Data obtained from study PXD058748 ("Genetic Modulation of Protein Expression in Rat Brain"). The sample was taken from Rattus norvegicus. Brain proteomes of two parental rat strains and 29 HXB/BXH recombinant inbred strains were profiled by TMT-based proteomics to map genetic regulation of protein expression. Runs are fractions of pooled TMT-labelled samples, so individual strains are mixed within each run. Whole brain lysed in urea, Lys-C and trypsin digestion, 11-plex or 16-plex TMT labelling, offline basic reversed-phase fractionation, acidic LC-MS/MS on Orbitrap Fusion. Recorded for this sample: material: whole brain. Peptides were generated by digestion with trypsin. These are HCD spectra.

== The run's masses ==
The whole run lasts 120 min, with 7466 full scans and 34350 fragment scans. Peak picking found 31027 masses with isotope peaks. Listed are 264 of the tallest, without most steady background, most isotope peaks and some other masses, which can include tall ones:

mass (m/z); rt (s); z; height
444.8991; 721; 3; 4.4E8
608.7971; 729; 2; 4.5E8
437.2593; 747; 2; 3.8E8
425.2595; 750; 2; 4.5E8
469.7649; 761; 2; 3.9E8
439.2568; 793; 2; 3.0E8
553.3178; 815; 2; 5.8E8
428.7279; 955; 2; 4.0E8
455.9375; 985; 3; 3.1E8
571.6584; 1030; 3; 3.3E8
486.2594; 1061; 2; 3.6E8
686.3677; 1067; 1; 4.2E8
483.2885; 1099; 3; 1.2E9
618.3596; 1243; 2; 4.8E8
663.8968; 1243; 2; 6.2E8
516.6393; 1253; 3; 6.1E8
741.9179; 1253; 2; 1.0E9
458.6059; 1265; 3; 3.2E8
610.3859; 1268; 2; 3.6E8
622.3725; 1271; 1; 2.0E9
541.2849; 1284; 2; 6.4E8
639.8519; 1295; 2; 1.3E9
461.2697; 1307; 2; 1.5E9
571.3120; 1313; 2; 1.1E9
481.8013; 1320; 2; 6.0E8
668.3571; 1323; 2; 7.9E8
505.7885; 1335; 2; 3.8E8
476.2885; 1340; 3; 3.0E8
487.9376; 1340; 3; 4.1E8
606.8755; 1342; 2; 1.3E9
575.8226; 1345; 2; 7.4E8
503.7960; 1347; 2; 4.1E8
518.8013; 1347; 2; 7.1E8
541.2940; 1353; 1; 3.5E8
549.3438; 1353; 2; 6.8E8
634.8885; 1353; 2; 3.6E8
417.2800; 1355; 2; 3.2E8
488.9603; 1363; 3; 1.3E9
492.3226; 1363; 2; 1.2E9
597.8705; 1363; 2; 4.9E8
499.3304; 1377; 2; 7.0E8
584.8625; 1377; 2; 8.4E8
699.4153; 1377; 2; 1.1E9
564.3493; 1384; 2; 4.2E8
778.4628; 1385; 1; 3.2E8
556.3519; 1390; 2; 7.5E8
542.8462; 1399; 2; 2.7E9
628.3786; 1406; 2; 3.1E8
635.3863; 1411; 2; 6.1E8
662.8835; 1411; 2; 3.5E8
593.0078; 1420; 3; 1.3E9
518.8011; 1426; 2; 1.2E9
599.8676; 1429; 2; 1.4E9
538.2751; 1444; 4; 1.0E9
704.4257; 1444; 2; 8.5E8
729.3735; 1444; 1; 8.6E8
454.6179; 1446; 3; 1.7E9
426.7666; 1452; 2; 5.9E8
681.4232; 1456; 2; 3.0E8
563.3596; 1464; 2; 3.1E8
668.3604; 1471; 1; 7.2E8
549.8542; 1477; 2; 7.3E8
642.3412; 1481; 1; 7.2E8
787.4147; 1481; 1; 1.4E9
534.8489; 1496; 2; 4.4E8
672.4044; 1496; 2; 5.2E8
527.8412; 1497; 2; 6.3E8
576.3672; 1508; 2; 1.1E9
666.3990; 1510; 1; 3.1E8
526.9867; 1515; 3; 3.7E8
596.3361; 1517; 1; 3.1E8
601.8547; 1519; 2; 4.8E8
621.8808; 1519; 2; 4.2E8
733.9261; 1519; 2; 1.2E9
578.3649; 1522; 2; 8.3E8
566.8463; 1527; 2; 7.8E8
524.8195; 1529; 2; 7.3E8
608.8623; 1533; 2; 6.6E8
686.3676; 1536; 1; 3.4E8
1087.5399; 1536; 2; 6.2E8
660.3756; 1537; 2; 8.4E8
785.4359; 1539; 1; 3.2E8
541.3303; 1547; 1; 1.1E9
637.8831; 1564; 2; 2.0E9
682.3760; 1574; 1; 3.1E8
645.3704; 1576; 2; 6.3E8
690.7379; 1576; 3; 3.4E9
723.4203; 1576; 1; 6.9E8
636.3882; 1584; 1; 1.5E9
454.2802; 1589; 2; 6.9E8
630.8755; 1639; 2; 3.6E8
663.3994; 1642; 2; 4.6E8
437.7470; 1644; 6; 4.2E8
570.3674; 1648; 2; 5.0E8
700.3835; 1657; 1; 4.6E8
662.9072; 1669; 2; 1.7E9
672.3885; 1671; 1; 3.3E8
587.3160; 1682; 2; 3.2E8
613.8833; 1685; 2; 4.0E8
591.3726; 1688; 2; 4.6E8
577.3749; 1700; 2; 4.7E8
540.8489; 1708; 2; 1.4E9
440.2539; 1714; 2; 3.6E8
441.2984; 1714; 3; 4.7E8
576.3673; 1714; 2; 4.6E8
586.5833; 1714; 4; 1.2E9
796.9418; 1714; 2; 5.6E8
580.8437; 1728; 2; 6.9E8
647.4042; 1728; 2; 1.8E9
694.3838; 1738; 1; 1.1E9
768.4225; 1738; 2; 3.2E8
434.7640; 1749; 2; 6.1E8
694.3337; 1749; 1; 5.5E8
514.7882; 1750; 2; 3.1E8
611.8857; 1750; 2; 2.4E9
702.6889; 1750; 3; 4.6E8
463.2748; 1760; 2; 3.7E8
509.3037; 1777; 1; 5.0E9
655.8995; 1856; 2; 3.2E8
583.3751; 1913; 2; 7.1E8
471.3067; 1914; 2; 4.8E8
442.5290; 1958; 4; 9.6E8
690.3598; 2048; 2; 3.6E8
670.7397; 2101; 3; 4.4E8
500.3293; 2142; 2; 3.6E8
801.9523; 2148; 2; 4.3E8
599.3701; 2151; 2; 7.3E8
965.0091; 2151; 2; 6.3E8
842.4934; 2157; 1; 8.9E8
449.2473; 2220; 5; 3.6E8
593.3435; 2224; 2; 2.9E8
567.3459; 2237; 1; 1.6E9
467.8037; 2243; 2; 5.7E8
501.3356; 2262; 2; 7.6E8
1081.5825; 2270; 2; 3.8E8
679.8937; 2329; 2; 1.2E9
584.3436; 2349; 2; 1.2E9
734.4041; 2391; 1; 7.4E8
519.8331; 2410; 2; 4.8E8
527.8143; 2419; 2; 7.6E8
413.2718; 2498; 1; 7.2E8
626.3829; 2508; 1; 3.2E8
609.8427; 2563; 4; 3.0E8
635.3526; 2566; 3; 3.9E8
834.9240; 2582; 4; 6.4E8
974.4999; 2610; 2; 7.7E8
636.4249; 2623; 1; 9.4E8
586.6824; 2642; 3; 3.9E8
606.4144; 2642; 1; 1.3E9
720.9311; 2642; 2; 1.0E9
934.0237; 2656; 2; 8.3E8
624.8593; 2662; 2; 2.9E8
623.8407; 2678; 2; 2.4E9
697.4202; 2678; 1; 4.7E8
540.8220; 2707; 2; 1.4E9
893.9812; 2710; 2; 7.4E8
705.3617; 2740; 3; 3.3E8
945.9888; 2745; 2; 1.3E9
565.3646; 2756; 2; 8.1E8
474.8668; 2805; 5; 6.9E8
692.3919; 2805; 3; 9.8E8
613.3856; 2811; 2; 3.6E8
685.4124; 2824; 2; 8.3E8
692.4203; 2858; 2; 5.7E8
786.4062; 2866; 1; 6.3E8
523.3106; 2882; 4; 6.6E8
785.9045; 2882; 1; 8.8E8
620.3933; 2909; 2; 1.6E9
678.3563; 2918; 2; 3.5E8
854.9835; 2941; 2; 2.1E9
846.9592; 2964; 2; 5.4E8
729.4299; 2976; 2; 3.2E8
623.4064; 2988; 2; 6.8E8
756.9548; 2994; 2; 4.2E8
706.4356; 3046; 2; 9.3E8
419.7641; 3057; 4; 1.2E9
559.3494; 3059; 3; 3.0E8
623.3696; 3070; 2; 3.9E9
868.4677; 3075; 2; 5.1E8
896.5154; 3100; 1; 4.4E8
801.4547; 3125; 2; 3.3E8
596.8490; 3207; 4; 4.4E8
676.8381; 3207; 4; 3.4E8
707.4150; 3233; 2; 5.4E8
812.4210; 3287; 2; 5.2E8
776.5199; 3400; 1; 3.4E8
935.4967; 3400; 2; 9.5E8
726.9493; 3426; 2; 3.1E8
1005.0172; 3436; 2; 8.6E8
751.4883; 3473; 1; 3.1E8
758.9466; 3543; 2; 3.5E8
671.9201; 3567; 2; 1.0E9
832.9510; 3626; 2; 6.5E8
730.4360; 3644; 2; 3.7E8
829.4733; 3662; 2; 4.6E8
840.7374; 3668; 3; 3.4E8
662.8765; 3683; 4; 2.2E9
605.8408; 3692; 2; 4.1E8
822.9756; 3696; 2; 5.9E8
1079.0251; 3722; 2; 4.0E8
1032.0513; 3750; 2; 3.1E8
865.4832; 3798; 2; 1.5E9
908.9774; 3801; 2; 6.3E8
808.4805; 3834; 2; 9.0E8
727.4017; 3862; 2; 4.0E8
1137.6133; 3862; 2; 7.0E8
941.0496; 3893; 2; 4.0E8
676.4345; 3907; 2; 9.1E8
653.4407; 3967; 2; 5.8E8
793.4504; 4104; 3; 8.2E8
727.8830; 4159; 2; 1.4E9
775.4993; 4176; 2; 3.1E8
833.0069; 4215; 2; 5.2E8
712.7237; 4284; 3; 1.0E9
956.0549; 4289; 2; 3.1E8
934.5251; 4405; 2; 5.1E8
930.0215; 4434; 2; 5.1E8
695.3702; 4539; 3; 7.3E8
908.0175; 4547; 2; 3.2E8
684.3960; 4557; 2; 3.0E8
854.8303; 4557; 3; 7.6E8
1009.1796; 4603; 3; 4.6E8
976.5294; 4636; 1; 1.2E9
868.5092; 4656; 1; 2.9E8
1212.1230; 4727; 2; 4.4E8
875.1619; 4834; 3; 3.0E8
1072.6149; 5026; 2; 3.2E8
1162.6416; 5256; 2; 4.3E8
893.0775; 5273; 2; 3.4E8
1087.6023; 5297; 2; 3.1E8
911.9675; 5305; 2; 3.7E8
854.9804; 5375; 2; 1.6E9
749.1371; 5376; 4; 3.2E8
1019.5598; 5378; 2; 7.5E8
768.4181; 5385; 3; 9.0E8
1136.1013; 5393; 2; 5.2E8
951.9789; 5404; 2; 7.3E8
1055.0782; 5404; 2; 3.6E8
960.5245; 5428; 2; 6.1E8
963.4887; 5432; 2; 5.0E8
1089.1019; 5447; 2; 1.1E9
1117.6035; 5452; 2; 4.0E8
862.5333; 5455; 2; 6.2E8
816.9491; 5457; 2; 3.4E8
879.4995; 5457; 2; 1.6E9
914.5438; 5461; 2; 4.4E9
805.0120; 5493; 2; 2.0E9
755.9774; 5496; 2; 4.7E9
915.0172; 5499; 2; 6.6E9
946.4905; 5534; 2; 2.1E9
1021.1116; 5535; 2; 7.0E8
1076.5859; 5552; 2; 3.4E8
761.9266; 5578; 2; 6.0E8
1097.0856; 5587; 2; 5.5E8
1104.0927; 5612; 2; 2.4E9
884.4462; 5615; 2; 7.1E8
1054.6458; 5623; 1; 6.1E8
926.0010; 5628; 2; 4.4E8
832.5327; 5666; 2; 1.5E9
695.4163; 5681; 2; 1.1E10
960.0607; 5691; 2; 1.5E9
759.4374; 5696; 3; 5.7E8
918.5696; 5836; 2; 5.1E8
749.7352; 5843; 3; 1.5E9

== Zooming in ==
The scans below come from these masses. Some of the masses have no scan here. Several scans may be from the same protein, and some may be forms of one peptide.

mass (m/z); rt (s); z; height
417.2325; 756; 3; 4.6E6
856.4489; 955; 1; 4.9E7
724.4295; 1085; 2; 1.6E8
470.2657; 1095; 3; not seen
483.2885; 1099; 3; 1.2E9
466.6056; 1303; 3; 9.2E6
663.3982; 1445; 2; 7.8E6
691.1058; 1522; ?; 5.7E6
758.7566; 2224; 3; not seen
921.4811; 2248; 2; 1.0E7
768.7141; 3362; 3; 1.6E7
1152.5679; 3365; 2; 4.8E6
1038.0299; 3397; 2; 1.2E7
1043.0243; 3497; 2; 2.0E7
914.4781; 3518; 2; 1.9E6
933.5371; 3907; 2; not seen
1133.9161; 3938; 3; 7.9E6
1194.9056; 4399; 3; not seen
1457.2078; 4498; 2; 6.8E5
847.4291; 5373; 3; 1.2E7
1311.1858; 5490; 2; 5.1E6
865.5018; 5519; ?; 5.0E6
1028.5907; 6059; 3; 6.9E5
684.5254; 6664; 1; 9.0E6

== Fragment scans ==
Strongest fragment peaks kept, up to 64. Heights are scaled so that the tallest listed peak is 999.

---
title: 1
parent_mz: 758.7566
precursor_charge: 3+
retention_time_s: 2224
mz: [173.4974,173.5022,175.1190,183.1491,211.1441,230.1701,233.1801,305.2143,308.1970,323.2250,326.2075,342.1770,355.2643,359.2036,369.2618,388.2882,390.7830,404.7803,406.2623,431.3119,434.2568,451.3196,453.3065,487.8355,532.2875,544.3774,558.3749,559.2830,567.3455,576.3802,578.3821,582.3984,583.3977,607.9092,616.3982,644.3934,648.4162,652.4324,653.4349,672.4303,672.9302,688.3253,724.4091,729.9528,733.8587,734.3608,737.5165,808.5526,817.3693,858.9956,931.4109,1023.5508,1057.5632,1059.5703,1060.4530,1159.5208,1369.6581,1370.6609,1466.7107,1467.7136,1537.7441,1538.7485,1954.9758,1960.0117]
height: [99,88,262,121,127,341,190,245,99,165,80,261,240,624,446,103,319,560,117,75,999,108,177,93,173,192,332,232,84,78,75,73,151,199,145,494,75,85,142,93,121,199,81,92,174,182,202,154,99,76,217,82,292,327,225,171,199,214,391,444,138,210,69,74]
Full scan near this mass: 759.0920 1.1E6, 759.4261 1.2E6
Putative peptide: (+304.21)-K(+304.21)APPLVENEEAEPSR [high]
Protein: PDZ domain-containing protein GIPC1 (Gipc1, Q9Z254)
Annotated peaks:
359.2036: y3
404.7803: b2++
369.2618: b1++
1467.7136: y13 M+1
1466.7107: y13
558.3749: b5++
175.1190: y1
342.1770: y3-NH3
305.2143: tag ion
559.2830: y5
1060.4530: y9
931.4109: y8
1370.6609: y12 M+1
1538.7485: y14 M+1
737.5165: b1
607.9092: b6++
1369.6581: y12
688.3253: y6
734.3608: y13++ M+1
453.3065: b3++
733.8587: y13++
1159.5208: y10
808.5526: b2
1537.7441: y14
211.1441: internal PL
183.1491: internal PL-CO
672.9302: b7++ M+1
308.1970: internal PPL
817.3693: y7
672.4303: b7++

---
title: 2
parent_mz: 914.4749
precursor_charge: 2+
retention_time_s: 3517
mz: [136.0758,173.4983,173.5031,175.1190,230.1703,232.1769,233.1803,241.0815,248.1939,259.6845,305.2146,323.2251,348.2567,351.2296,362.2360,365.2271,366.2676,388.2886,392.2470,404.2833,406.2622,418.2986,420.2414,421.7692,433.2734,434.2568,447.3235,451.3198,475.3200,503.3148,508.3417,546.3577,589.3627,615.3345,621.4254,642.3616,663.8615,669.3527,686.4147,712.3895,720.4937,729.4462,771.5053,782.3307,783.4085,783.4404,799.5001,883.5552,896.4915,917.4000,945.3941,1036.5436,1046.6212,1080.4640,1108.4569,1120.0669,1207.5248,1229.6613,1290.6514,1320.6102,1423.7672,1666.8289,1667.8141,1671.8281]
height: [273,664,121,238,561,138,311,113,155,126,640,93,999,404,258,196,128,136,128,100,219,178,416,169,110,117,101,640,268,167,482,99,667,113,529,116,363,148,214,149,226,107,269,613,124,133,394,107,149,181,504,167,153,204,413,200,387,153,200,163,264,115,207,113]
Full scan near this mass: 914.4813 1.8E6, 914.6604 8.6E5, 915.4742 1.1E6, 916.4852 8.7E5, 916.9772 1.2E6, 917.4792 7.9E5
Putative peptide: (+304.21)-DC(+57.02)SDYYVLGK(+304.21) [high]
Protein: Fibrinogen-like 2 (Fgl2, A6K5C1)
Annotated peaks:
305.2146: tag ion
451.3198: y1
782.3307: b4
621.4254: y3
945.3941: b5
508.3417: y2
420.2414: b1
1108.4569: b6
1207.5248: b7
136.0758: imm. Y
720.4937: y4
1080.4640: a6
917.4000: a5
1320.6102: b8
1046.6212: y6
392.2470: a1
883.5552: y5

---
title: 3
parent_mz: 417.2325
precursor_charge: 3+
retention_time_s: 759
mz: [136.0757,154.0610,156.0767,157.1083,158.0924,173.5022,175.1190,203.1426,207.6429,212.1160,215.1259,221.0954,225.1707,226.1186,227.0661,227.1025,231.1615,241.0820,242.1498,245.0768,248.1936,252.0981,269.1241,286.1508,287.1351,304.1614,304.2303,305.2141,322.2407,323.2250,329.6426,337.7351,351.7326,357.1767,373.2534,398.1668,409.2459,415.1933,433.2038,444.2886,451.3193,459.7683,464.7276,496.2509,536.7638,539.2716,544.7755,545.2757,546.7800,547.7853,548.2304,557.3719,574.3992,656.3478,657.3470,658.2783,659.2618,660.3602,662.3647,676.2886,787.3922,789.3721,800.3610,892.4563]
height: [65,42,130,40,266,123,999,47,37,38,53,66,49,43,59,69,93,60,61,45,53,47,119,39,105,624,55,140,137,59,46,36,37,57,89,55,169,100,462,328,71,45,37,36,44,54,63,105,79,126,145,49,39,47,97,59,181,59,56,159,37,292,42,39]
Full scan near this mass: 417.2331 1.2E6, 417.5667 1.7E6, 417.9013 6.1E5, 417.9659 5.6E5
Putative peptide: (+304.21)-RLQDEER [fairly high]
Protein: Proline-rich coiled-coil 2C (Prrc2c, A0ABK0LXS5)
Annotated peaks:
175.1190: y1
304.1614: y2
433.2038: y3
789.3721: y6
158.0924: y1-NH3
659.2618: y5-NH3
409.2459: b4++
676.2886: y5
548.2304: y4
305.2141: tag ion
287.1351: y2-NH3
415.1933: y3-H2O
231.1615: b1++
242.1498: internal LQ
227.0661: internal DE-H2O
658.2783: y5-H2O
357.1767: internal LQD
557.3719: b2-NH3
329.6426: y5-H2O++
245.0768: internal DE
157.1083: y1-H2O
574.3992: b2
286.1508: y2-H2O
351.7326: b3++

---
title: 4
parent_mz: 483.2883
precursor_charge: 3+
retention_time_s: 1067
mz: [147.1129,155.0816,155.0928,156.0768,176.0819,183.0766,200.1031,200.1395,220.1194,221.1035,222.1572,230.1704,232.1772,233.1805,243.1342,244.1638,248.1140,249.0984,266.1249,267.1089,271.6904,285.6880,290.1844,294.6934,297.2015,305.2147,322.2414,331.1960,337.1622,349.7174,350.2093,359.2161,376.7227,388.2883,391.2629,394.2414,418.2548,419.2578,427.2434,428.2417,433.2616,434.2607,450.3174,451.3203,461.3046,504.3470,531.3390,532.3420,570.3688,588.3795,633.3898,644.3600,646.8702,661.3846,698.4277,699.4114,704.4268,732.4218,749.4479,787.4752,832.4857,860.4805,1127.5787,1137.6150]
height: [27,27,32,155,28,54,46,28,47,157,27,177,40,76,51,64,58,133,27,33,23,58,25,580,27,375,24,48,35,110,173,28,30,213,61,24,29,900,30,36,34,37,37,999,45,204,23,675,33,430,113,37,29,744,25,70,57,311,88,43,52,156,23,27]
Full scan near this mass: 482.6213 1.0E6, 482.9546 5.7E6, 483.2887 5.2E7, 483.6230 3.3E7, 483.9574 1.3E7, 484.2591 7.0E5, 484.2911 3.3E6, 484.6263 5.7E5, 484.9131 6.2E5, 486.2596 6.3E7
Putative peptide: (+304.21)-NLEAQHK(+304.21) [high]
Protein: Septin-7 (Septin7, Q9WVC0)
Annotated peaks:
451.3203: y1
419.2578: b1
661.3846: b3
532.3420: b2
294.6934: y2++
588.3795: y2
305.2147: tag ion
732.4218: b4
504.3470: a2
350.2093: y3-NH3++
860.4805: b5
633.3898: a3
699.4114: y3-NH3
391.2629: a1
704.4268: a4
832.4857: a5
243.1342: internal LE
200.1031: internal AQ
787.4752: y4
644.3600: b3-NH3
337.1622: internal AQH
570.3688: y2-H2O
266.1249: internal QH
698.4277: y3-H2O
394.2414: y4++

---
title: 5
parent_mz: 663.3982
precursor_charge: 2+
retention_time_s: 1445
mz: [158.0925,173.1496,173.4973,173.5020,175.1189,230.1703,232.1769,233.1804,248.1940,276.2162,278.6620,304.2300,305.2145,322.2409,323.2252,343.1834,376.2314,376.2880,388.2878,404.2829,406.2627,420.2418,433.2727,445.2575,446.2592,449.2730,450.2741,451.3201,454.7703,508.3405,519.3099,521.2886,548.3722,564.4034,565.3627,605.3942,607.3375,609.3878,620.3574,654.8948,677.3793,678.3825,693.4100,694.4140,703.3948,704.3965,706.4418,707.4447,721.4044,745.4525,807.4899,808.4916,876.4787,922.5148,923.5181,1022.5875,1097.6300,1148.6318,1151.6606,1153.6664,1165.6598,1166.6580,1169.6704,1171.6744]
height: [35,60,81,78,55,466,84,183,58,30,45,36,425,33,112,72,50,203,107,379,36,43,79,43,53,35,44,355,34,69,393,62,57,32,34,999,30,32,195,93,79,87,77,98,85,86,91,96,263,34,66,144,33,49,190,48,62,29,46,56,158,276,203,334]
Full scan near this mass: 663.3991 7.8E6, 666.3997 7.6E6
Putative peptide: (+304.21)-VDTTPGK(+304.21) [high]
Protein: Spermatogenesis-associated protein 2 (Spata2, Q66HP6)
Annotated peaks:
605.3942: y3
305.2145: tag ion
519.3099: b2
404.2829: b1
451.3201: y1
721.4044: b4
376.2880: a1
620.3574: b3
706.4418: y4
703.3948: b4-H2O
693.4100: a4
508.3405: y2
807.4899: y5
922.5148: y6

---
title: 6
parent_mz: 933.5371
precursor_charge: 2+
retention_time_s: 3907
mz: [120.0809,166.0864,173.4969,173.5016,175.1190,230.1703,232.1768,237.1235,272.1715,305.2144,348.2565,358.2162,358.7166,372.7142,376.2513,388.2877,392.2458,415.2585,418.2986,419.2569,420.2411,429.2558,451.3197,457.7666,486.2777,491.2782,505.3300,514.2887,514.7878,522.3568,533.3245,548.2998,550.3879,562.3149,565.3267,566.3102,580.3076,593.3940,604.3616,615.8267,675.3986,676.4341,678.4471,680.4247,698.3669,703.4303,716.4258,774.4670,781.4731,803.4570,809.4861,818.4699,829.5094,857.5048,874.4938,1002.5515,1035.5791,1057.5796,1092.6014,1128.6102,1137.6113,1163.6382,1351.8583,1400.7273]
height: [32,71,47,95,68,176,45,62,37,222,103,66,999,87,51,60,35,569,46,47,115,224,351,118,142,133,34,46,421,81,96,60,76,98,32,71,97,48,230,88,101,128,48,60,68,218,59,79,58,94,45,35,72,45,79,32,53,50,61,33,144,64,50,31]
Putative peptide: (+304.21)-DLAVAGPEMQVK(+304.21) [high]
Protein: Major vault protein (Mvp, Q62667)
Annotated peaks:
451.3197: y1
604.3616: b3
305.2144: tag ion
703.4303: b4
420.2411: b1
533.3245: b2
774.4670: b5
550.3879: y2
1163.6382: y8
1092.6014: y7
1035.5791: y6
1057.5796: b8
678.4471: y3
809.4861: y4
392.2458: a1
505.3300: a2

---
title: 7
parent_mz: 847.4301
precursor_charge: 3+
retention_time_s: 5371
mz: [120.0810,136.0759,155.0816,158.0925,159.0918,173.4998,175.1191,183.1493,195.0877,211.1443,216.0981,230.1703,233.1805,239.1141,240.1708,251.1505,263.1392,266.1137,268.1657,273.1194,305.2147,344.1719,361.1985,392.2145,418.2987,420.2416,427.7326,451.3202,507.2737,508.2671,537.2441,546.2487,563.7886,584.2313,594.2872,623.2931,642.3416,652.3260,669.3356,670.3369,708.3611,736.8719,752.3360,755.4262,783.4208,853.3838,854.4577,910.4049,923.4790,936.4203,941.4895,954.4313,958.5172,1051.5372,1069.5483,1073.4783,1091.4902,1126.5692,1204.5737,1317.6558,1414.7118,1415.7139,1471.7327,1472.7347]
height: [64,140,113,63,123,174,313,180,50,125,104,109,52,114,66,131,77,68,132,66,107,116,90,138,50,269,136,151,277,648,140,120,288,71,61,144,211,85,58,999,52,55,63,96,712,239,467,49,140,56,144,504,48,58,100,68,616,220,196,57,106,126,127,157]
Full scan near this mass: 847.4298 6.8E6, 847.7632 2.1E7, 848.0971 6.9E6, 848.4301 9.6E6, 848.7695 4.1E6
Putative peptide: (+304.21)-DSYIASQGPLLHTTEDFWR [high]
Protein: Receptor-type tyrosine-protein phosphatase alpha (Ptpra, Q03348)
Annotated peaks:
670.3369: b3
783.4208: b4
508.2671: y3
1091.4902: y8
954.4313: y7
854.4577: b5
175.1191: y1
507.2737: b2
420.2416: b1
853.3838: y6
1126.5692: b8
642.3416: a3
1204.5737: y9
183.1493: internal PL-CO
1472.7347: y12 M+1
623.2931: y4
941.4895: b6
537.2441: y8-H2O++
136.0759: imm. Y
923.4790: b6-H2O
268.1657: internal GPL
251.1505: internal LH
1471.7327: y12
1415.7139: y11 M+1
211.1443: internal PL
159.0918: imm. W
546.2487: y8++
344.1719: y2-NH3
239.1141: internal HT
155.0816: internal GP
305.2147: tag ion
1414.7118: y11
216.0981: internal SQ
1069.5483: b7
755.4262: a4
361.1985: y2
652.3260: b3-H2O
1073.4783: y8-H2O
273.1194: internal SQG
120.0810: imm. F
158.0925: y1-NH3
752.3360: y5
1051.5372: b7-H2O
1317.6558: y10
936.4203: y7-H2O

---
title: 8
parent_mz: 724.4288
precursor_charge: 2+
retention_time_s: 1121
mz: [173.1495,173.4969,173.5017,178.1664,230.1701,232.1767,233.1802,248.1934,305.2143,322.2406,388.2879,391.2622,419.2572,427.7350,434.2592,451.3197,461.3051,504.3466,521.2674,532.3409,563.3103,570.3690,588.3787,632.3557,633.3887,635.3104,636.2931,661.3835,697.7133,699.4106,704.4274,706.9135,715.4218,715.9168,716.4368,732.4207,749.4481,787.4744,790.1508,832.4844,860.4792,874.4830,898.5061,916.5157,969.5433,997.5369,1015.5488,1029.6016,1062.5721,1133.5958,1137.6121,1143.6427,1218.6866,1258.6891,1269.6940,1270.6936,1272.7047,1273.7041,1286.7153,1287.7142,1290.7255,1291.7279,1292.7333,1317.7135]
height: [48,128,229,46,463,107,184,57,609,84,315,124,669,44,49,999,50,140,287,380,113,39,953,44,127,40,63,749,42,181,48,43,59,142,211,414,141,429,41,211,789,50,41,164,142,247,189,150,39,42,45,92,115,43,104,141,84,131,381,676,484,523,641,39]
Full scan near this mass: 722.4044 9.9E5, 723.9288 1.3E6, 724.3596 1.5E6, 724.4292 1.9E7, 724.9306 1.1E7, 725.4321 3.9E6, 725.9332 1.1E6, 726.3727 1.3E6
The same neutral mass as scan 4, in a different charge state. Recurring here: scan 4's b1, b2, b3, b4, b5, y1, y2 and y4.
Putative peptide: (+304.21)-NLEAQHK(+304.21) [high]
Protein: Septin-7 (Septin7, Q9WVC0)
Annotated peaks:
451.3197: y1
588.3787: y2
860.4792: b5
661.3835: b3
419.2572: b1
305.2143: tag ion
787.4744: y4
732.4207: b4
532.3409: b2
997.5369: b6
832.4844: a5
716.4368: y3
699.4106: y3-NH3
916.5157: y5
1029.6016: y6
715.9168: precursor-NH3++
969.5433: a6
504.3466: a2
633.3887: a3
391.2622: a1
715.4218: precursor-H2O++
704.4274: a4
898.5061: y5-H2O
570.3690: y2-H2O

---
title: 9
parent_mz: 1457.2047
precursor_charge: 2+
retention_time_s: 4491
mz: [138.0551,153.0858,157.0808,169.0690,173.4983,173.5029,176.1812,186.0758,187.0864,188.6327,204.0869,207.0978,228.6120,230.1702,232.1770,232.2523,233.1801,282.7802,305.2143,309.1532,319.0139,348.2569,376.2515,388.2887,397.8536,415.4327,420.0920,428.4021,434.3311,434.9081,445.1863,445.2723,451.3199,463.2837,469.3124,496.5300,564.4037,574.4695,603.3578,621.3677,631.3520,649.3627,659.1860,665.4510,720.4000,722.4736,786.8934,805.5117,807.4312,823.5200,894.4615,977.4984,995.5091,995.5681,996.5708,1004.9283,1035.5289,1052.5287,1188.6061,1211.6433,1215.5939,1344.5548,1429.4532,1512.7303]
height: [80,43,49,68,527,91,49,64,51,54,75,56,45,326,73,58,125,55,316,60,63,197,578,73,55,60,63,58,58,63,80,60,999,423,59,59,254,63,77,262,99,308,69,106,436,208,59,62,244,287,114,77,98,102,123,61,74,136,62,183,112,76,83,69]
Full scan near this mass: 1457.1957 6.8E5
Putative peptide: (+304.21)-ASWASSTGYWGEDSEGDTGTIK(+304.21) [high]
Protein: Rap guanine nucleotide exchange factor 2 (Rapgef2, F1M386)
Annotated peaks:
451.3199: y1
376.2515: b1
720.4000: b4
463.2837: b2
305.2143: tag ion
649.3627: b3
823.5200: y5
621.3677: a3
564.4037: y2
807.4312: b5
722.4736: y4
348.2569: a1
1211.6433: y9
1052.5287: b8
996.5708: y7 M+1
894.4615: b6
1215.5939: b9
665.4510: y3
995.5681: y7
631.3520: b3-H2O
995.5091: b7
977.4984: b7-H2O
1512.7303: y12
805.5117: y5-H2O
445.2723: b2-H2O

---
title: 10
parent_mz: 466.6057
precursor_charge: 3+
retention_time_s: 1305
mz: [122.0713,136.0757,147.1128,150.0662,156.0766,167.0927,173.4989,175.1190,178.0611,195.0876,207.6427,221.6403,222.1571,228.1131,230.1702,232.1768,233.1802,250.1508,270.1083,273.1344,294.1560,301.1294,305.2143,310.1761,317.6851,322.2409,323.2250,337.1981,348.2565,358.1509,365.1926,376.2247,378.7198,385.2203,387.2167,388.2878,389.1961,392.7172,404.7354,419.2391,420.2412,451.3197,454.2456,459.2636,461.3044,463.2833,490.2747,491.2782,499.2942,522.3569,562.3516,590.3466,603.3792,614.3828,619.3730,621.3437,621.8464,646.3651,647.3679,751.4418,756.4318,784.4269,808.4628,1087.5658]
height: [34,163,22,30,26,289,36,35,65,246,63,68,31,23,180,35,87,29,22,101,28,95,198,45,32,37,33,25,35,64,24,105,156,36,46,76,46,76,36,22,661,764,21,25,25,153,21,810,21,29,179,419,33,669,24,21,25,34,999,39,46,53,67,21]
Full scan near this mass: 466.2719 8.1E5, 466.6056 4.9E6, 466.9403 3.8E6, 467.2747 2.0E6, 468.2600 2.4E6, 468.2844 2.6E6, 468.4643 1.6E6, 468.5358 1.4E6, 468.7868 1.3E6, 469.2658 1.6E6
Putative peptide: (+304.21)-DAVGHYK(+304.21) [high]
Protein: Rho/Rac guanine nucleotide exchange factor 18 (Arhgef18, A0A8I5ZLL3)
Annotated peaks:
647.3679: b4
491.2782: b2
451.3197: y1
614.3828: y2
420.2412: b1
590.3466: b3
167.0927: internal GH-CO
195.0876: internal GH
305.2143: tag ion
562.3516: a3
136.0757: imm. Y
463.2833: a2
376.2247: y3++
273.1344: internal HY-CO
301.1294: internal HY
392.7172: b5++
808.4628: y4
358.1509: internal GHY
784.4269: b5
756.4318: a5
751.4418: y3
404.7354: y4++
294.1560: internal VGH
619.3730: a4
365.1926: internal AVGH

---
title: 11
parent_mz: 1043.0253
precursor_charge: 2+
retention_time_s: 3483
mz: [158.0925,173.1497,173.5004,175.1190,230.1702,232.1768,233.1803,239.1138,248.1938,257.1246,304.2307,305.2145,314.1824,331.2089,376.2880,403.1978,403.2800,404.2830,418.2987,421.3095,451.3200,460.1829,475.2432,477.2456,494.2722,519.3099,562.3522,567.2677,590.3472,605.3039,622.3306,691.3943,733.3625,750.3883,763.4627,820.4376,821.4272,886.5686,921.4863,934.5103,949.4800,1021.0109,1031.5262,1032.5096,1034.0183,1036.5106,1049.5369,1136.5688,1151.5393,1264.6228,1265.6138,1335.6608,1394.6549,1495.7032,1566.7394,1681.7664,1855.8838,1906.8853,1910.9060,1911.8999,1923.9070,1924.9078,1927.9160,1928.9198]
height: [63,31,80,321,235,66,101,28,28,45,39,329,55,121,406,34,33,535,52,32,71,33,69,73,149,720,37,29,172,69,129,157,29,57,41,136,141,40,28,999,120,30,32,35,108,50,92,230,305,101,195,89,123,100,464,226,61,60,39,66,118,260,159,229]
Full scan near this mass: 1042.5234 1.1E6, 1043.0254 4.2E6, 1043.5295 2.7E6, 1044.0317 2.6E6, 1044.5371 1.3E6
Putative peptide: (+304.21)-VDATEESDLAQQYGVR [high]
Protein: Protein disulfide-isomerase (P4hb, P04785)
Annotated peaks:
934.5103: y8
519.3099: b2
404.2830: b1
1566.7394: y14
376.2880: a1
305.2145: tag ion
175.1190: y1
1151.5393: b8
1136.5688: y10
1681.7664: y15
1265.6138: y11
590.3472: b3
691.3943: b4
494.2722: y4
821.4272: y7
820.4376: b5
622.3306: y5
1394.6549: y12
331.2089: y3
949.4800: b6
1034.0183: precursor-H2O++
1264.6228: b9
1495.7032: y13
1049.5369: y9
1335.6608: b10
477.2456: y4-NH3
605.3039: y5-NH3
158.0925: y1-NH3
750.3883: y6
314.1824: y3-NH3
1036.5106: b7
257.1246: internal QQ
562.3522: a3
1032.5096: y9-NH3
1031.5262: y9-H2O
733.3625: y6-NH3
921.4863: a6

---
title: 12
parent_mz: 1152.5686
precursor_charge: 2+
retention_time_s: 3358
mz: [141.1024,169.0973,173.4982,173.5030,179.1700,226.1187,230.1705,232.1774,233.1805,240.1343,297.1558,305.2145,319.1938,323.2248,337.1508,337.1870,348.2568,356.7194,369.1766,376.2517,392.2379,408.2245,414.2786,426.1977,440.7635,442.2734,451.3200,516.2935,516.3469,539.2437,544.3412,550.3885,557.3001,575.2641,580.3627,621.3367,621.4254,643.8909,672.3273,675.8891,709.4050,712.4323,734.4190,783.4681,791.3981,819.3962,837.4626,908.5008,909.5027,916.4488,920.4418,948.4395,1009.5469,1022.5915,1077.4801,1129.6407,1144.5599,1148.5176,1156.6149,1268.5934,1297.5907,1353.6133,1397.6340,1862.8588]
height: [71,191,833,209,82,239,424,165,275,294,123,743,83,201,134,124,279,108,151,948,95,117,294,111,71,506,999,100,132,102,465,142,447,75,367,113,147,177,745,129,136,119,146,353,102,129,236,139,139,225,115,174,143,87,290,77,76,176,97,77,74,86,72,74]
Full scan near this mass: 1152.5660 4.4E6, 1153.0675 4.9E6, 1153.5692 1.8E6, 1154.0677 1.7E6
Putative peptide: (+304.21)-HDDFEEAFTAQEEK(+304.21) [high]
Protein: Spectrin alpha chain, erythrocytic 1 (Spta1, D4A678)
Annotated peaks:
451.3200: y1
672.3273: b3
305.2145: tag ion
442.2734: b1
557.3001: b2
580.3627: y2
414.2786: a1
1077.4801: b6
837.4626: y4
1148.5176: b7
948.4395: b5
1009.5469: y6
908.5008: y5
909.5027: y5 M+1
709.4050: y3
819.3962: b4
920.4418: a5
791.3981: a4
1156.6149: y7
1862.8588: y13

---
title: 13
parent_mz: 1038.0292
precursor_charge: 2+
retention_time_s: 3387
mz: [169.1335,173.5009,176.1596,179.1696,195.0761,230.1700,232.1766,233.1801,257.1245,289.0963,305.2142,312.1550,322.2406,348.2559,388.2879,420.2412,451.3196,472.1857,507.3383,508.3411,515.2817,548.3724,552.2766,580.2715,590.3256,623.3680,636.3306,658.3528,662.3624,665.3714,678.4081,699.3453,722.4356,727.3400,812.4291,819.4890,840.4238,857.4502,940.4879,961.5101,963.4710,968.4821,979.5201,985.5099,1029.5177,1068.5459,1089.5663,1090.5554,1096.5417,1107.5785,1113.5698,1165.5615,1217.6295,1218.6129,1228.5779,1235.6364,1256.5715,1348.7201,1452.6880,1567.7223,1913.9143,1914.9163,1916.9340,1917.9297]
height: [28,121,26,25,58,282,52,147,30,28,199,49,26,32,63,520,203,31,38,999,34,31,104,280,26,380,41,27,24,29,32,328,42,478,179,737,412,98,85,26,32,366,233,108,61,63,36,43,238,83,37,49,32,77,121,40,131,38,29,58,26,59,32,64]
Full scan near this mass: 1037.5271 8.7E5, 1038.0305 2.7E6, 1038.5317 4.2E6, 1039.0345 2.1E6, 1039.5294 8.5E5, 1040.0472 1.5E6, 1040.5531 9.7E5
Putative peptide: (+304.21)-DC(+57.02)FLQQC(+57.02)PVDGK(+304.21) [high]
Protein: Adhesion G protein-coupled receptor B1 (Adgrb1, C0HL12)
Annotated peaks:
508.3411: y2
819.4890: y5
420.2412: b1
727.3400: b3
840.4238: b4
623.3680: y3
968.4821: b5
699.3453: a3
580.2715: b2
1096.5417: b6
979.5201: y6
451.3196: y1
305.2142: tag ion
812.4291: a4
1256.5715: b7
1228.5779: a7
552.2766: a2
940.4879: a5
1107.5785: y7
1218.6129: y8-NH3
1068.5459: a6
1029.5177: precursor-NH3++
1567.7223: b10
312.1550: internal PVD
1090.5554: y7-NH3
722.4356: y4
1235.6364: y8
1348.7201: y9
1089.5663: y7-H2O
1217.6295: y8-H2O
472.1857: internal C(+57.02)PVD
257.1245: internal QQ
1452.6880: b9
289.0963: internal QC(+57.02)
961.5101: y6-H2O

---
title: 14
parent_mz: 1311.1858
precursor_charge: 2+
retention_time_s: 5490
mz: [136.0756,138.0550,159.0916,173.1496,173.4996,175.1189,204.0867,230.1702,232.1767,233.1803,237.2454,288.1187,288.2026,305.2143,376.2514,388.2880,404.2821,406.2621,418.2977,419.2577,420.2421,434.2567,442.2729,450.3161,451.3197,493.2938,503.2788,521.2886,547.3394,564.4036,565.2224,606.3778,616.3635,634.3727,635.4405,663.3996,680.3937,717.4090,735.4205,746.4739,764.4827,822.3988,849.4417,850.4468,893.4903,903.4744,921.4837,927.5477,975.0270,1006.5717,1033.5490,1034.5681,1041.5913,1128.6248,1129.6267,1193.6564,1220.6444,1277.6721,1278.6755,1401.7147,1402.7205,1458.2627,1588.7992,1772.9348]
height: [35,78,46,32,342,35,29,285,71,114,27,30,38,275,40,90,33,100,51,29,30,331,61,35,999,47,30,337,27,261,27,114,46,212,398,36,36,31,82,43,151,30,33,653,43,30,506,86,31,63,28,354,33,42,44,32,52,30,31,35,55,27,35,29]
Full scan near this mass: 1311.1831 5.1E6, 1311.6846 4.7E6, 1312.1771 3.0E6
Putative peptide: (+304.21)-ESITDAIWGSESNYEAIK(+304.21) [high]
Protein: Nuclear pore complex protein Nup133 (Nup133, D3Z8B2)
Annotated peaks:
451.3197: y1
850.4468: b5
921.4837: b6
635.4405: y3
1034.5681: b7
521.2886: b2
434.2567: b1
305.2143: tag ion
564.4036: y2
634.3727: b3
764.4827: y4
606.3778: a3
406.2621: a1
927.5477: y5
735.4205: b4
1006.5717: a7
1402.7205: y10 M+1
1220.6444: b8
493.2938: a2
616.3635: b3-H2O
159.0916: imm. W
1129.6267: y7 M+1
746.4739: y4-H2O
893.4903: a6
1128.6248: y7
1401.7147: y10
136.0756: imm. Y
1041.5913: y6
717.4090: b4-H2O
1278.6755: b9 M+1
503.2788: b2-H2O
1277.6721: b9
288.1187: internal TDA
903.4744: b6-H2O

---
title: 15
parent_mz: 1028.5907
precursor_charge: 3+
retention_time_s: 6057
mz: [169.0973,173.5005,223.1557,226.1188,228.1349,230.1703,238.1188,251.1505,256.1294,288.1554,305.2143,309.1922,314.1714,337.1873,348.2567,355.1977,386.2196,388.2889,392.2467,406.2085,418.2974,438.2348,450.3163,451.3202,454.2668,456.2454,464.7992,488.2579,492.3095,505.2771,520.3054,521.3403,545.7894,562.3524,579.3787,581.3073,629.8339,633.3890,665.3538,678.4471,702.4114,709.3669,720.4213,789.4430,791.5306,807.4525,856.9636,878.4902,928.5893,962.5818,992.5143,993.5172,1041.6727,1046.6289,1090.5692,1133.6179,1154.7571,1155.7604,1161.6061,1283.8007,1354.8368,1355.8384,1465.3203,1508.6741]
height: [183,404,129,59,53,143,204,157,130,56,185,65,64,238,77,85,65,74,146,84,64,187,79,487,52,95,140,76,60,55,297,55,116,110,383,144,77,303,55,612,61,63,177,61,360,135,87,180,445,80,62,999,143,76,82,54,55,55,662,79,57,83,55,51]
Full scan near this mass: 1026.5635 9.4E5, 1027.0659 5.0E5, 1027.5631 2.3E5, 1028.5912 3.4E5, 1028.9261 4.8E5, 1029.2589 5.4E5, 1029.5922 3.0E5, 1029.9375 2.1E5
Putative peptide: (+304.21)-SGALSSADPAPASVTLAELLHLVQK(+304.21) [high]
Protein: Smilar to human chromosome 6 open reading frame 226 (C9h6orf226, A0ABK0LJR9)
Annotated peaks:
993.5172: b8
1161.6061: b10
678.4471: y3
451.3202: y1
928.5893: y5
579.3787: y2
791.5306: y4
633.3890: b4
520.3054: b3
337.1873: internal PAPA
238.1188: internal PAS-H2O
305.2143: tag ion
169.0973: internal PA
878.4902: b7
720.4213: b5
251.1505: internal LH
392.2467: b1
1041.6727: y6
464.7992: y5++
807.4525: b6
256.1294: internal PAS
223.1557: internal LH-CO
562.3524: y2-NH3
456.2454: internal PASVT
355.1977: internal PASV
1355.8384: y9 M+1
1090.5692: b9
1283.8007: y8
314.1714: internal LAE
702.4114: b5-H2O
789.4430: b6-H2O
492.3095: a3
1354.8368: y9
288.1554: internal LSS
1155.7604: y7 M+1
521.3403: y6++
1154.7571: y7
1133.6179: a10
228.1349: internal VQ

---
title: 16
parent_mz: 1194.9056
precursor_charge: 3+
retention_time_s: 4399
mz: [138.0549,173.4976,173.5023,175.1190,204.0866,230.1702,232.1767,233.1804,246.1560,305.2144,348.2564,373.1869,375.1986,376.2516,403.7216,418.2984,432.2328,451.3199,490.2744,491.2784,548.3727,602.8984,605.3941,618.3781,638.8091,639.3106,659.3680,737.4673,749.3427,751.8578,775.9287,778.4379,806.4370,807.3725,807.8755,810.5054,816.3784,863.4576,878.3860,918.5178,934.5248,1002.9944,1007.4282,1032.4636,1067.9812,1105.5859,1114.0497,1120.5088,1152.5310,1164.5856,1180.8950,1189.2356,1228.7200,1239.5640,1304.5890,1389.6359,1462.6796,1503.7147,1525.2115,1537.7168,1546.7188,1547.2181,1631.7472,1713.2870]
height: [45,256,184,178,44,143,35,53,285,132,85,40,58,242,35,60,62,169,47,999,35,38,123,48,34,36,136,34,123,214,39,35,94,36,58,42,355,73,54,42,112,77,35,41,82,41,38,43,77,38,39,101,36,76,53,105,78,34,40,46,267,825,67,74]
Putative peptide: (+304.21)-ADPAFGLESSGIAGTASDEPERIEESGTEEAR [high]
Protein: SWI/SNF related, matrix associated, actin dependent regulator of chromatin, subfamily c, member 2 (Smarcc2, D4A510)
Annotated peaks:
491.2784: b2
1547.2181: y30++ M+1
816.3784: y14++
246.1560: y2
1546.7188: y30++
376.2516: b1
751.8578: y13++
175.1190: y1
659.3680: b4
305.2144: tag ion
749.3427: y7
1189.2356: precursor-NH3+++
806.4370: b5
348.2564: a1
1462.6796: y28++
1152.5310: y22++
1239.5640: y24++
863.4576: b6
1631.7472: y14
807.8755: y14-H2O++ M+1
375.1986: y3
878.3860: y8
1537.7168: y30-H2O++
1120.5088: y10
1105.5859: b8
373.1869: internal PAFG
807.3725: y14-H2O++
639.3106: y11++ M+1
1007.4282: y9
778.4379: a5
638.8091: y11++

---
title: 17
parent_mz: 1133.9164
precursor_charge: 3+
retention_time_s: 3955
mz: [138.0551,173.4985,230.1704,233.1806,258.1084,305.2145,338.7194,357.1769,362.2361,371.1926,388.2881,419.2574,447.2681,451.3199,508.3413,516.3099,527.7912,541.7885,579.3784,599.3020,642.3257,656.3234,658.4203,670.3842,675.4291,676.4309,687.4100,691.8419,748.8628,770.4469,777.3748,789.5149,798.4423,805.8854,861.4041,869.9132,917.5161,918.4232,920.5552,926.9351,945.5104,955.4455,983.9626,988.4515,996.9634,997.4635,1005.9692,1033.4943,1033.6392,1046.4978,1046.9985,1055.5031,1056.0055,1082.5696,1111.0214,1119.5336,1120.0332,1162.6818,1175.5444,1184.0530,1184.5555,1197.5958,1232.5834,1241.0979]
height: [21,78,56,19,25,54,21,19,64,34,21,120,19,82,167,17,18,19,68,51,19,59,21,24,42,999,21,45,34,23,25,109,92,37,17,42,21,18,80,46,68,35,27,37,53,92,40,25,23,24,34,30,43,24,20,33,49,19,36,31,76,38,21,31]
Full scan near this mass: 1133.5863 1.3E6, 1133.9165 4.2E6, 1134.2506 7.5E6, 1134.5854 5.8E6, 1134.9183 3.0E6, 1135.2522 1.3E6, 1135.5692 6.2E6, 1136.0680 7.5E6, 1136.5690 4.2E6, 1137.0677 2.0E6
Putative peptide: (+304.21)-GGPPGQFHDNANGGQNGTVQEIMIPAGK(+304.21) [high]
Protein: Far upstream element-binding protein 2 (Khsrp, Q99PF5)
Annotated peaks:
676.4309: y4
508.3413: y2
419.2574: b2
789.5149: y5
798.4423: b6
997.4635: b18-NH3++
451.3199: y1
920.5552: y6
1184.5555: b21++ M+1
945.5104: b7
579.3784: y3
362.2361: b1
656.3234: b10++
305.2145: tag ion
996.9634: b18-H2O++
599.3020: b9++
1120.0332: b20++ M+1
926.9351: b16++
691.8419: b11++
1056.0055: b19++ M+1
869.9132: b15++
1005.9692: b18++
1197.5958: b9
805.8854: b14++
1175.5444: b21-NH3++
955.4455: b17++
1046.9985: b19-NH3++
371.1926: internal QEI
748.8628: b12++
1119.5336: b20++
1184.0530: b21++
1055.5031: b19++
777.3748: b13++
258.1084: internal QE
1046.4978: b19-H2O++
1082.5696: b8
670.3842: b5
1033.6392: y7
770.4469: a6
658.4203: y4-H2O
917.5161: a7
338.7194: y4++
1111.0214: b20-NH3++
1162.6818: y8
541.7885: b8++
357.1769: internal VQE
918.4232: b16-NH3++
516.3099: b3
861.4041: b15-NH3++

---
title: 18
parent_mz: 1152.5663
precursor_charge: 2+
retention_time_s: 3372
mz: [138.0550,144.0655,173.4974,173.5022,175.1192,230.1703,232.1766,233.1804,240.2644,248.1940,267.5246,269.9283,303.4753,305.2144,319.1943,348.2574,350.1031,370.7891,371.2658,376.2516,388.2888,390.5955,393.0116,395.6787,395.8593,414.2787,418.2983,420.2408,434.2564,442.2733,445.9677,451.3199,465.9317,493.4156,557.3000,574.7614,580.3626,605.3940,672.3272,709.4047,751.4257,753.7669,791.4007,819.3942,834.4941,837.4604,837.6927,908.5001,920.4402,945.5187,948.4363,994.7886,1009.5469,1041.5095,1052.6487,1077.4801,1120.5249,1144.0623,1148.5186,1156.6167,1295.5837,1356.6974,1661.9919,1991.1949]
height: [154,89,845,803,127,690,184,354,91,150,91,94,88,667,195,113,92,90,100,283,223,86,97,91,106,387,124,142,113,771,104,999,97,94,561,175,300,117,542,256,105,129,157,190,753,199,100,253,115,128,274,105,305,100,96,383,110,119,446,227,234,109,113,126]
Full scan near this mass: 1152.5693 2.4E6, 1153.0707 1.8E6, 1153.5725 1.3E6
Same precursor as scan 12 and at about the same time. Shared peaks include that scan's b7, y1, y2, y3, y4, y5, y6 and y7.
Putative peptide: (+304.21)-HDDFEEAFTAQEEK(+304.21) [high]
Protein: Spectrin alpha chain, erythrocytic 1 (Spta1, D4A678)
Annotated peaks:
451.3199: y1
442.2733: b1
305.2144: tag ion
557.3000: b2
672.3272: b3
1148.5186: b7
414.2787: a1
1077.4801: b6
1009.5469: y6
580.3626: y2
948.4363: b5
709.4047: y3
908.5001: y5
1295.5837: b8
1156.6167: y7
837.4604: y4
819.3942: b4
574.7614: b7++
791.4007: a4
1144.0623: precursor-NH3++
920.4402: a5
1120.5249: a7
1356.6974: y9

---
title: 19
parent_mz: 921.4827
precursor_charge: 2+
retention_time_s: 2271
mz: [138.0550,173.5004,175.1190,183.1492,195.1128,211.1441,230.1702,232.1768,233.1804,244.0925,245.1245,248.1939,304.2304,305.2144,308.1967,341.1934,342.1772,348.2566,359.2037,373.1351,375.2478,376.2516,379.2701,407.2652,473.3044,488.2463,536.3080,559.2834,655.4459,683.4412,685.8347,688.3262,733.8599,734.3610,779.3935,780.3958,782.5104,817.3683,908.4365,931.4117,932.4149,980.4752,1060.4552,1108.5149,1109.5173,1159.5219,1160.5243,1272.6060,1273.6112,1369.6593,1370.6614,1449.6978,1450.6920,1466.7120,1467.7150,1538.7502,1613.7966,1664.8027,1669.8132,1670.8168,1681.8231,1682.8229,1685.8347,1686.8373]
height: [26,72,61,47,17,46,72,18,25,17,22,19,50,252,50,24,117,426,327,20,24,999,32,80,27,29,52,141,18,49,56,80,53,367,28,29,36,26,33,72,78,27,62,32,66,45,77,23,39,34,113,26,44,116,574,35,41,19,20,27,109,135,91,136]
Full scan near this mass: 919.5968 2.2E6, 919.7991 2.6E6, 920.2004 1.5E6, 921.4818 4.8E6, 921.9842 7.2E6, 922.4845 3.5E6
Against scan 1, the neutral mass is about 432.30 Da lighter. Recurring here: that scan's y6, y7, y8, y9, y10, y12, y13 and y13++. Shifted by that mass: that scan's b2 to 376.2516 (b1 here).
Putative peptide: (+304.21)-APPLVENEEAEPSR [high]
Protein: PDZ domain-containing protein GIPC1 (Gipc1, Q9Z254)
Annotated peaks:
376.2516: b1
348.2566: a1
359.2037: y3
305.2144: tag ion
559.2834: y5
342.1772: y3-NH3
1466.7120: y13
407.2652: internal PPLV
688.3262: y6
932.4149: y8 M+1
931.4117: y8
1060.4552: y9
175.1190: y1
733.8599: y13++
536.3080: internal PPLVE
308.1967: internal PPL
683.4412: b4
183.1492: internal PL-CO
211.1441: internal PL
1159.5219: y10
1450.6920: y13-NH3 M+1
782.5104: b5
1369.6593: y12
488.2463: y4
473.3044: b2
817.3683: y7
1449.6978: y13-NH3
341.1934: y3-H2O
1272.6060: y11
245.1245: y2-NH3
373.1351: internal ENE
655.4459: a4
244.0925: internal EN
195.1128: internal PP

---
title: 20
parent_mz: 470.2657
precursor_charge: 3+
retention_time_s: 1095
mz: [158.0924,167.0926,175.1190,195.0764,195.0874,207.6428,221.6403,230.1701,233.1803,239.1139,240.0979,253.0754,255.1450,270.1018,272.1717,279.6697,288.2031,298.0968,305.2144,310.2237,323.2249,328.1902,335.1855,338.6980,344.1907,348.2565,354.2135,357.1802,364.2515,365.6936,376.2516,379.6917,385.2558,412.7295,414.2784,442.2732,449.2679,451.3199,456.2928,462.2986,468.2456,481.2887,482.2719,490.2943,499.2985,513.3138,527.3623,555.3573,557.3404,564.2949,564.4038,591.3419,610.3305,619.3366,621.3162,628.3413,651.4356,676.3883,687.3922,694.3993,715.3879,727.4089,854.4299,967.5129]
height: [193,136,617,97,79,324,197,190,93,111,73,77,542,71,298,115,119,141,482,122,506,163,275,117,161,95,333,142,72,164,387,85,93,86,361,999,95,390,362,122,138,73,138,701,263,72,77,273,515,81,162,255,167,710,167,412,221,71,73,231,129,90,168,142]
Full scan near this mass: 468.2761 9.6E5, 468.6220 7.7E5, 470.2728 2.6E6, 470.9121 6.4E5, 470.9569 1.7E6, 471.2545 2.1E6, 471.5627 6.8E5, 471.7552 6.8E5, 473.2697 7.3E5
Putative peptide: (+304.21)-HLC(+57.02)HTALPR [high]
Protein: Actin-binding protein WASF1 (Wasf1, Q5BJU7)
Annotated peaks:
442.2732: b1
175.1190: y1
255.1450: y2-NH3
557.3404: y5
305.2144: tag ion
456.2928: y4
414.2784: a1
272.1717: y2
555.3573: b2
694.3993: y6
221.6403: b1++
158.0924: y1-NH3
854.4299: y7
967.5129: y8
468.2456: b5-H2O++
715.3879: b3
338.6980: y6-H2O++
385.2558: y3
527.3623: a2
687.3922: a3
676.3883: y6-H2O

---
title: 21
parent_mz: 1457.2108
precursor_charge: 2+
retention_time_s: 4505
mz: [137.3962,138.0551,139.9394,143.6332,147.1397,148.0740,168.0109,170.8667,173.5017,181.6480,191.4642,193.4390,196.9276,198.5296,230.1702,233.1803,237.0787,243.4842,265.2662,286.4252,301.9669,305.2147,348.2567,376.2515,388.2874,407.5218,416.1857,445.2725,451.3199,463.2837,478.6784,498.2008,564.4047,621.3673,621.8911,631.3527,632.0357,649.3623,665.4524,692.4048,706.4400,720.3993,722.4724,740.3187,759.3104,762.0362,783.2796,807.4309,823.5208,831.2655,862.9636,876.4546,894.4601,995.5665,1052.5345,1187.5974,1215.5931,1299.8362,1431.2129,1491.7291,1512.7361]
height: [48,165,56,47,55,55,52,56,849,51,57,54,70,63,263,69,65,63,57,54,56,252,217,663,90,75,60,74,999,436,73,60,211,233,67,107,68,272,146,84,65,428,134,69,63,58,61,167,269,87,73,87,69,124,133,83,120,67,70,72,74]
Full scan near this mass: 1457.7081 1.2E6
The same precursor as scan 9 and at about the same time. The peaks in common include scan 9's b9, y1, y2, y3, y4, y5, y7 and y12.
Putative peptide: (+304.21)-ASWASSTGYWGEDSEGDTGTIK(+304.21) [high]
Protein: Rap guanine nucleotide exchange factor 2 (Rapgef2, F1M386)
Annotated peaks:
451.3199: y1
376.2515: b1
463.2837: b2
720.3993: b4
649.3623: b3
823.5208: y5
305.2147: tag ion
621.3673: a3
348.2567: a1
564.4047: y2
807.4309: b5
665.4524: y3
722.4724: y4
1052.5345: b8
995.5665: y7
1215.5931: b9
631.3527: b3-H2O
876.4546: b6-H2O
692.4048: a4
1187.5974: a9
445.2725: b2-H2O
1512.7361: y12
894.4601: b6

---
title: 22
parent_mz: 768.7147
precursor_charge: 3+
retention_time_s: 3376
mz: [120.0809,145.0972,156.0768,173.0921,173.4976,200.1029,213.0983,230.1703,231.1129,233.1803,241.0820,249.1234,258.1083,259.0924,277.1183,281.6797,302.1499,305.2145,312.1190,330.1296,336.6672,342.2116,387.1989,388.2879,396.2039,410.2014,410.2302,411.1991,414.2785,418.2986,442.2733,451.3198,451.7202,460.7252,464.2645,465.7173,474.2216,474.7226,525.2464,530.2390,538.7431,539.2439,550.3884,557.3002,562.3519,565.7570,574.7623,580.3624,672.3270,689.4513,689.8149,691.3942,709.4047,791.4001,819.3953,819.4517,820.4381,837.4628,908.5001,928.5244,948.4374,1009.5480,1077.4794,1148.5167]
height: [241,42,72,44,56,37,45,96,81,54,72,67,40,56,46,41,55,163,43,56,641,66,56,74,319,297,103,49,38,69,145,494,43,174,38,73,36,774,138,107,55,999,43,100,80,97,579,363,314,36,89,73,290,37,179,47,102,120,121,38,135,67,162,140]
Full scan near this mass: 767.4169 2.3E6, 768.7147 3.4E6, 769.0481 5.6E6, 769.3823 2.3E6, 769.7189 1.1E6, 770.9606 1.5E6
Same neutral mass as scan 12, in a different charge state and at about the same time. Shared peaks include scan 12's b6, b7, y1, y2, y3, y4, y5 and y6.
Putative peptide: (+304.21)-HDDFEEAFTAQEEK(+304.21) [high]
Protein: Spectrin alpha chain, erythrocytic 1 (Spta1, D4A678)
Annotated peaks:
539.2439: b6++
474.7226: b5++
336.6672: b3++
574.7623: b7++
451.3198: y1
580.3624: y2
672.3270: b3
410.2014: b4++
709.4047: y3
120.0809: imm. F
819.3953: b4
305.2145: tag ion
1077.4794: b6
442.2733: b1
1148.5167: b7
948.4374: b5
908.5001: y5
837.4628: y4
530.2390: b6-H2O++
410.2302: y4-H2O++
820.4381: y4-NH3
557.3002: b2
565.7570: b7-H2O++
689.8149: b9-H2O++
231.1129: internal FT-H2O
562.3519: y2-H2O
691.3942: y3-H2O
465.7173: b5-H2O++
241.0820: internal EE-H2O
249.1234: internal FT
1009.5480: y6
330.1296: internal EEA
259.0924: internal EE
819.4517: y4-H2O
277.1183: internal FE
173.0921: internal TA
312.1190: internal EEA-H2O
145.0972: internal TA-CO
281.6797: y2-H2O++
258.1083: internal QE
414.2785: a1
200.1029: internal AQ
791.4001: a4

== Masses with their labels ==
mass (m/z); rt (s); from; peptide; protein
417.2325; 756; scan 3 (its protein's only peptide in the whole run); (+304.21)-RLQDEER; Prrc2c (rests on one peptide)
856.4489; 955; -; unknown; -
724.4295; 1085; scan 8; (+304.21)-NLEAQHK(+304.21); Septin7
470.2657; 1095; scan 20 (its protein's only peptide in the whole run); (+304.21)-HLC(+57.02)HTALPR; Wasf1 (rests on one peptide)
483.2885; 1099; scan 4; (+304.21)-NLEAQHK(+304.21); Septin7
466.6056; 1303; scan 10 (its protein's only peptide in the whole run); (+304.21)-DAVGHYK(+304.21); Arhgef18 (rests on one peptide)
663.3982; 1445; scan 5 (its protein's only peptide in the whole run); (+304.21)-VDTTPGK(+304.21); Spata2 (rests on one peptide)
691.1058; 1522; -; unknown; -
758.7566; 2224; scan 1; (+304.21)-K(+304.21)APPLVENEEAEPSR; Gipc1
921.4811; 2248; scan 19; (+304.21)-APPLVENEEAEPSR; Gipc1
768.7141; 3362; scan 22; (+304.21)-HDDFEEAFTAQEEK(+304.21); Spta1
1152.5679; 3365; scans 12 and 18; (+304.21)-HDDFEEAFTAQEEK(+304.21); Spta1
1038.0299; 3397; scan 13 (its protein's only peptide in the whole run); (+304.21)-DC(+57.02)FLQQC(+57.02)PVDGK(+304.21); Adgrb1 (rests on one peptide)
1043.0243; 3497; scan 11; (+304.21)-VDATEESDLAQQYGVR; P4hb
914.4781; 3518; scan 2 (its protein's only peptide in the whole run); (+304.21)-DC(+57.02)SDYYVLGK(+304.21); Fgl2 (rests on one peptide)
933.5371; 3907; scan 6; (+304.21)-DLAVAGPEMQVK(+304.21); Mvp
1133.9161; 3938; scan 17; (+304.21)-GGPPGQFHDNANGGQNGTVQEIMIPAGK(+304.21); Khsrp
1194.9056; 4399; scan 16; (+304.21)-ADPAFGLESSGIAGTASDEPERIEESGTEEAR; Smarcc2
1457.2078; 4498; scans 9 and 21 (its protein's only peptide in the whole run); (+304.21)-ASWASSTGYWGEDSEGDTGTIK(+304.21); Rapgef2 (rests on one peptide)
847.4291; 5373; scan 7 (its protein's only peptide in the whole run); (+304.21)-DSYIASQGPLLHTTEDFWR; Ptpra (rests on one peptide)
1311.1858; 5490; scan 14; (+304.21)-ESITDAIWGSESNYEAIK(+304.21); Nup133
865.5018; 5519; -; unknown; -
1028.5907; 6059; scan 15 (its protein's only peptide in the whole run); (+304.21)-SGALSSADPAPASVTLAELLHLVQK(+304.21); C9h6orf226 (rests on one peptide)
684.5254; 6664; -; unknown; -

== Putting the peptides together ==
- Scans 1 and 19: 2 peptides of PDZ domain-containing protein GIPC1 (Gipc1, Q9Z254). These scans cover residues 10-24 of its 333 residues.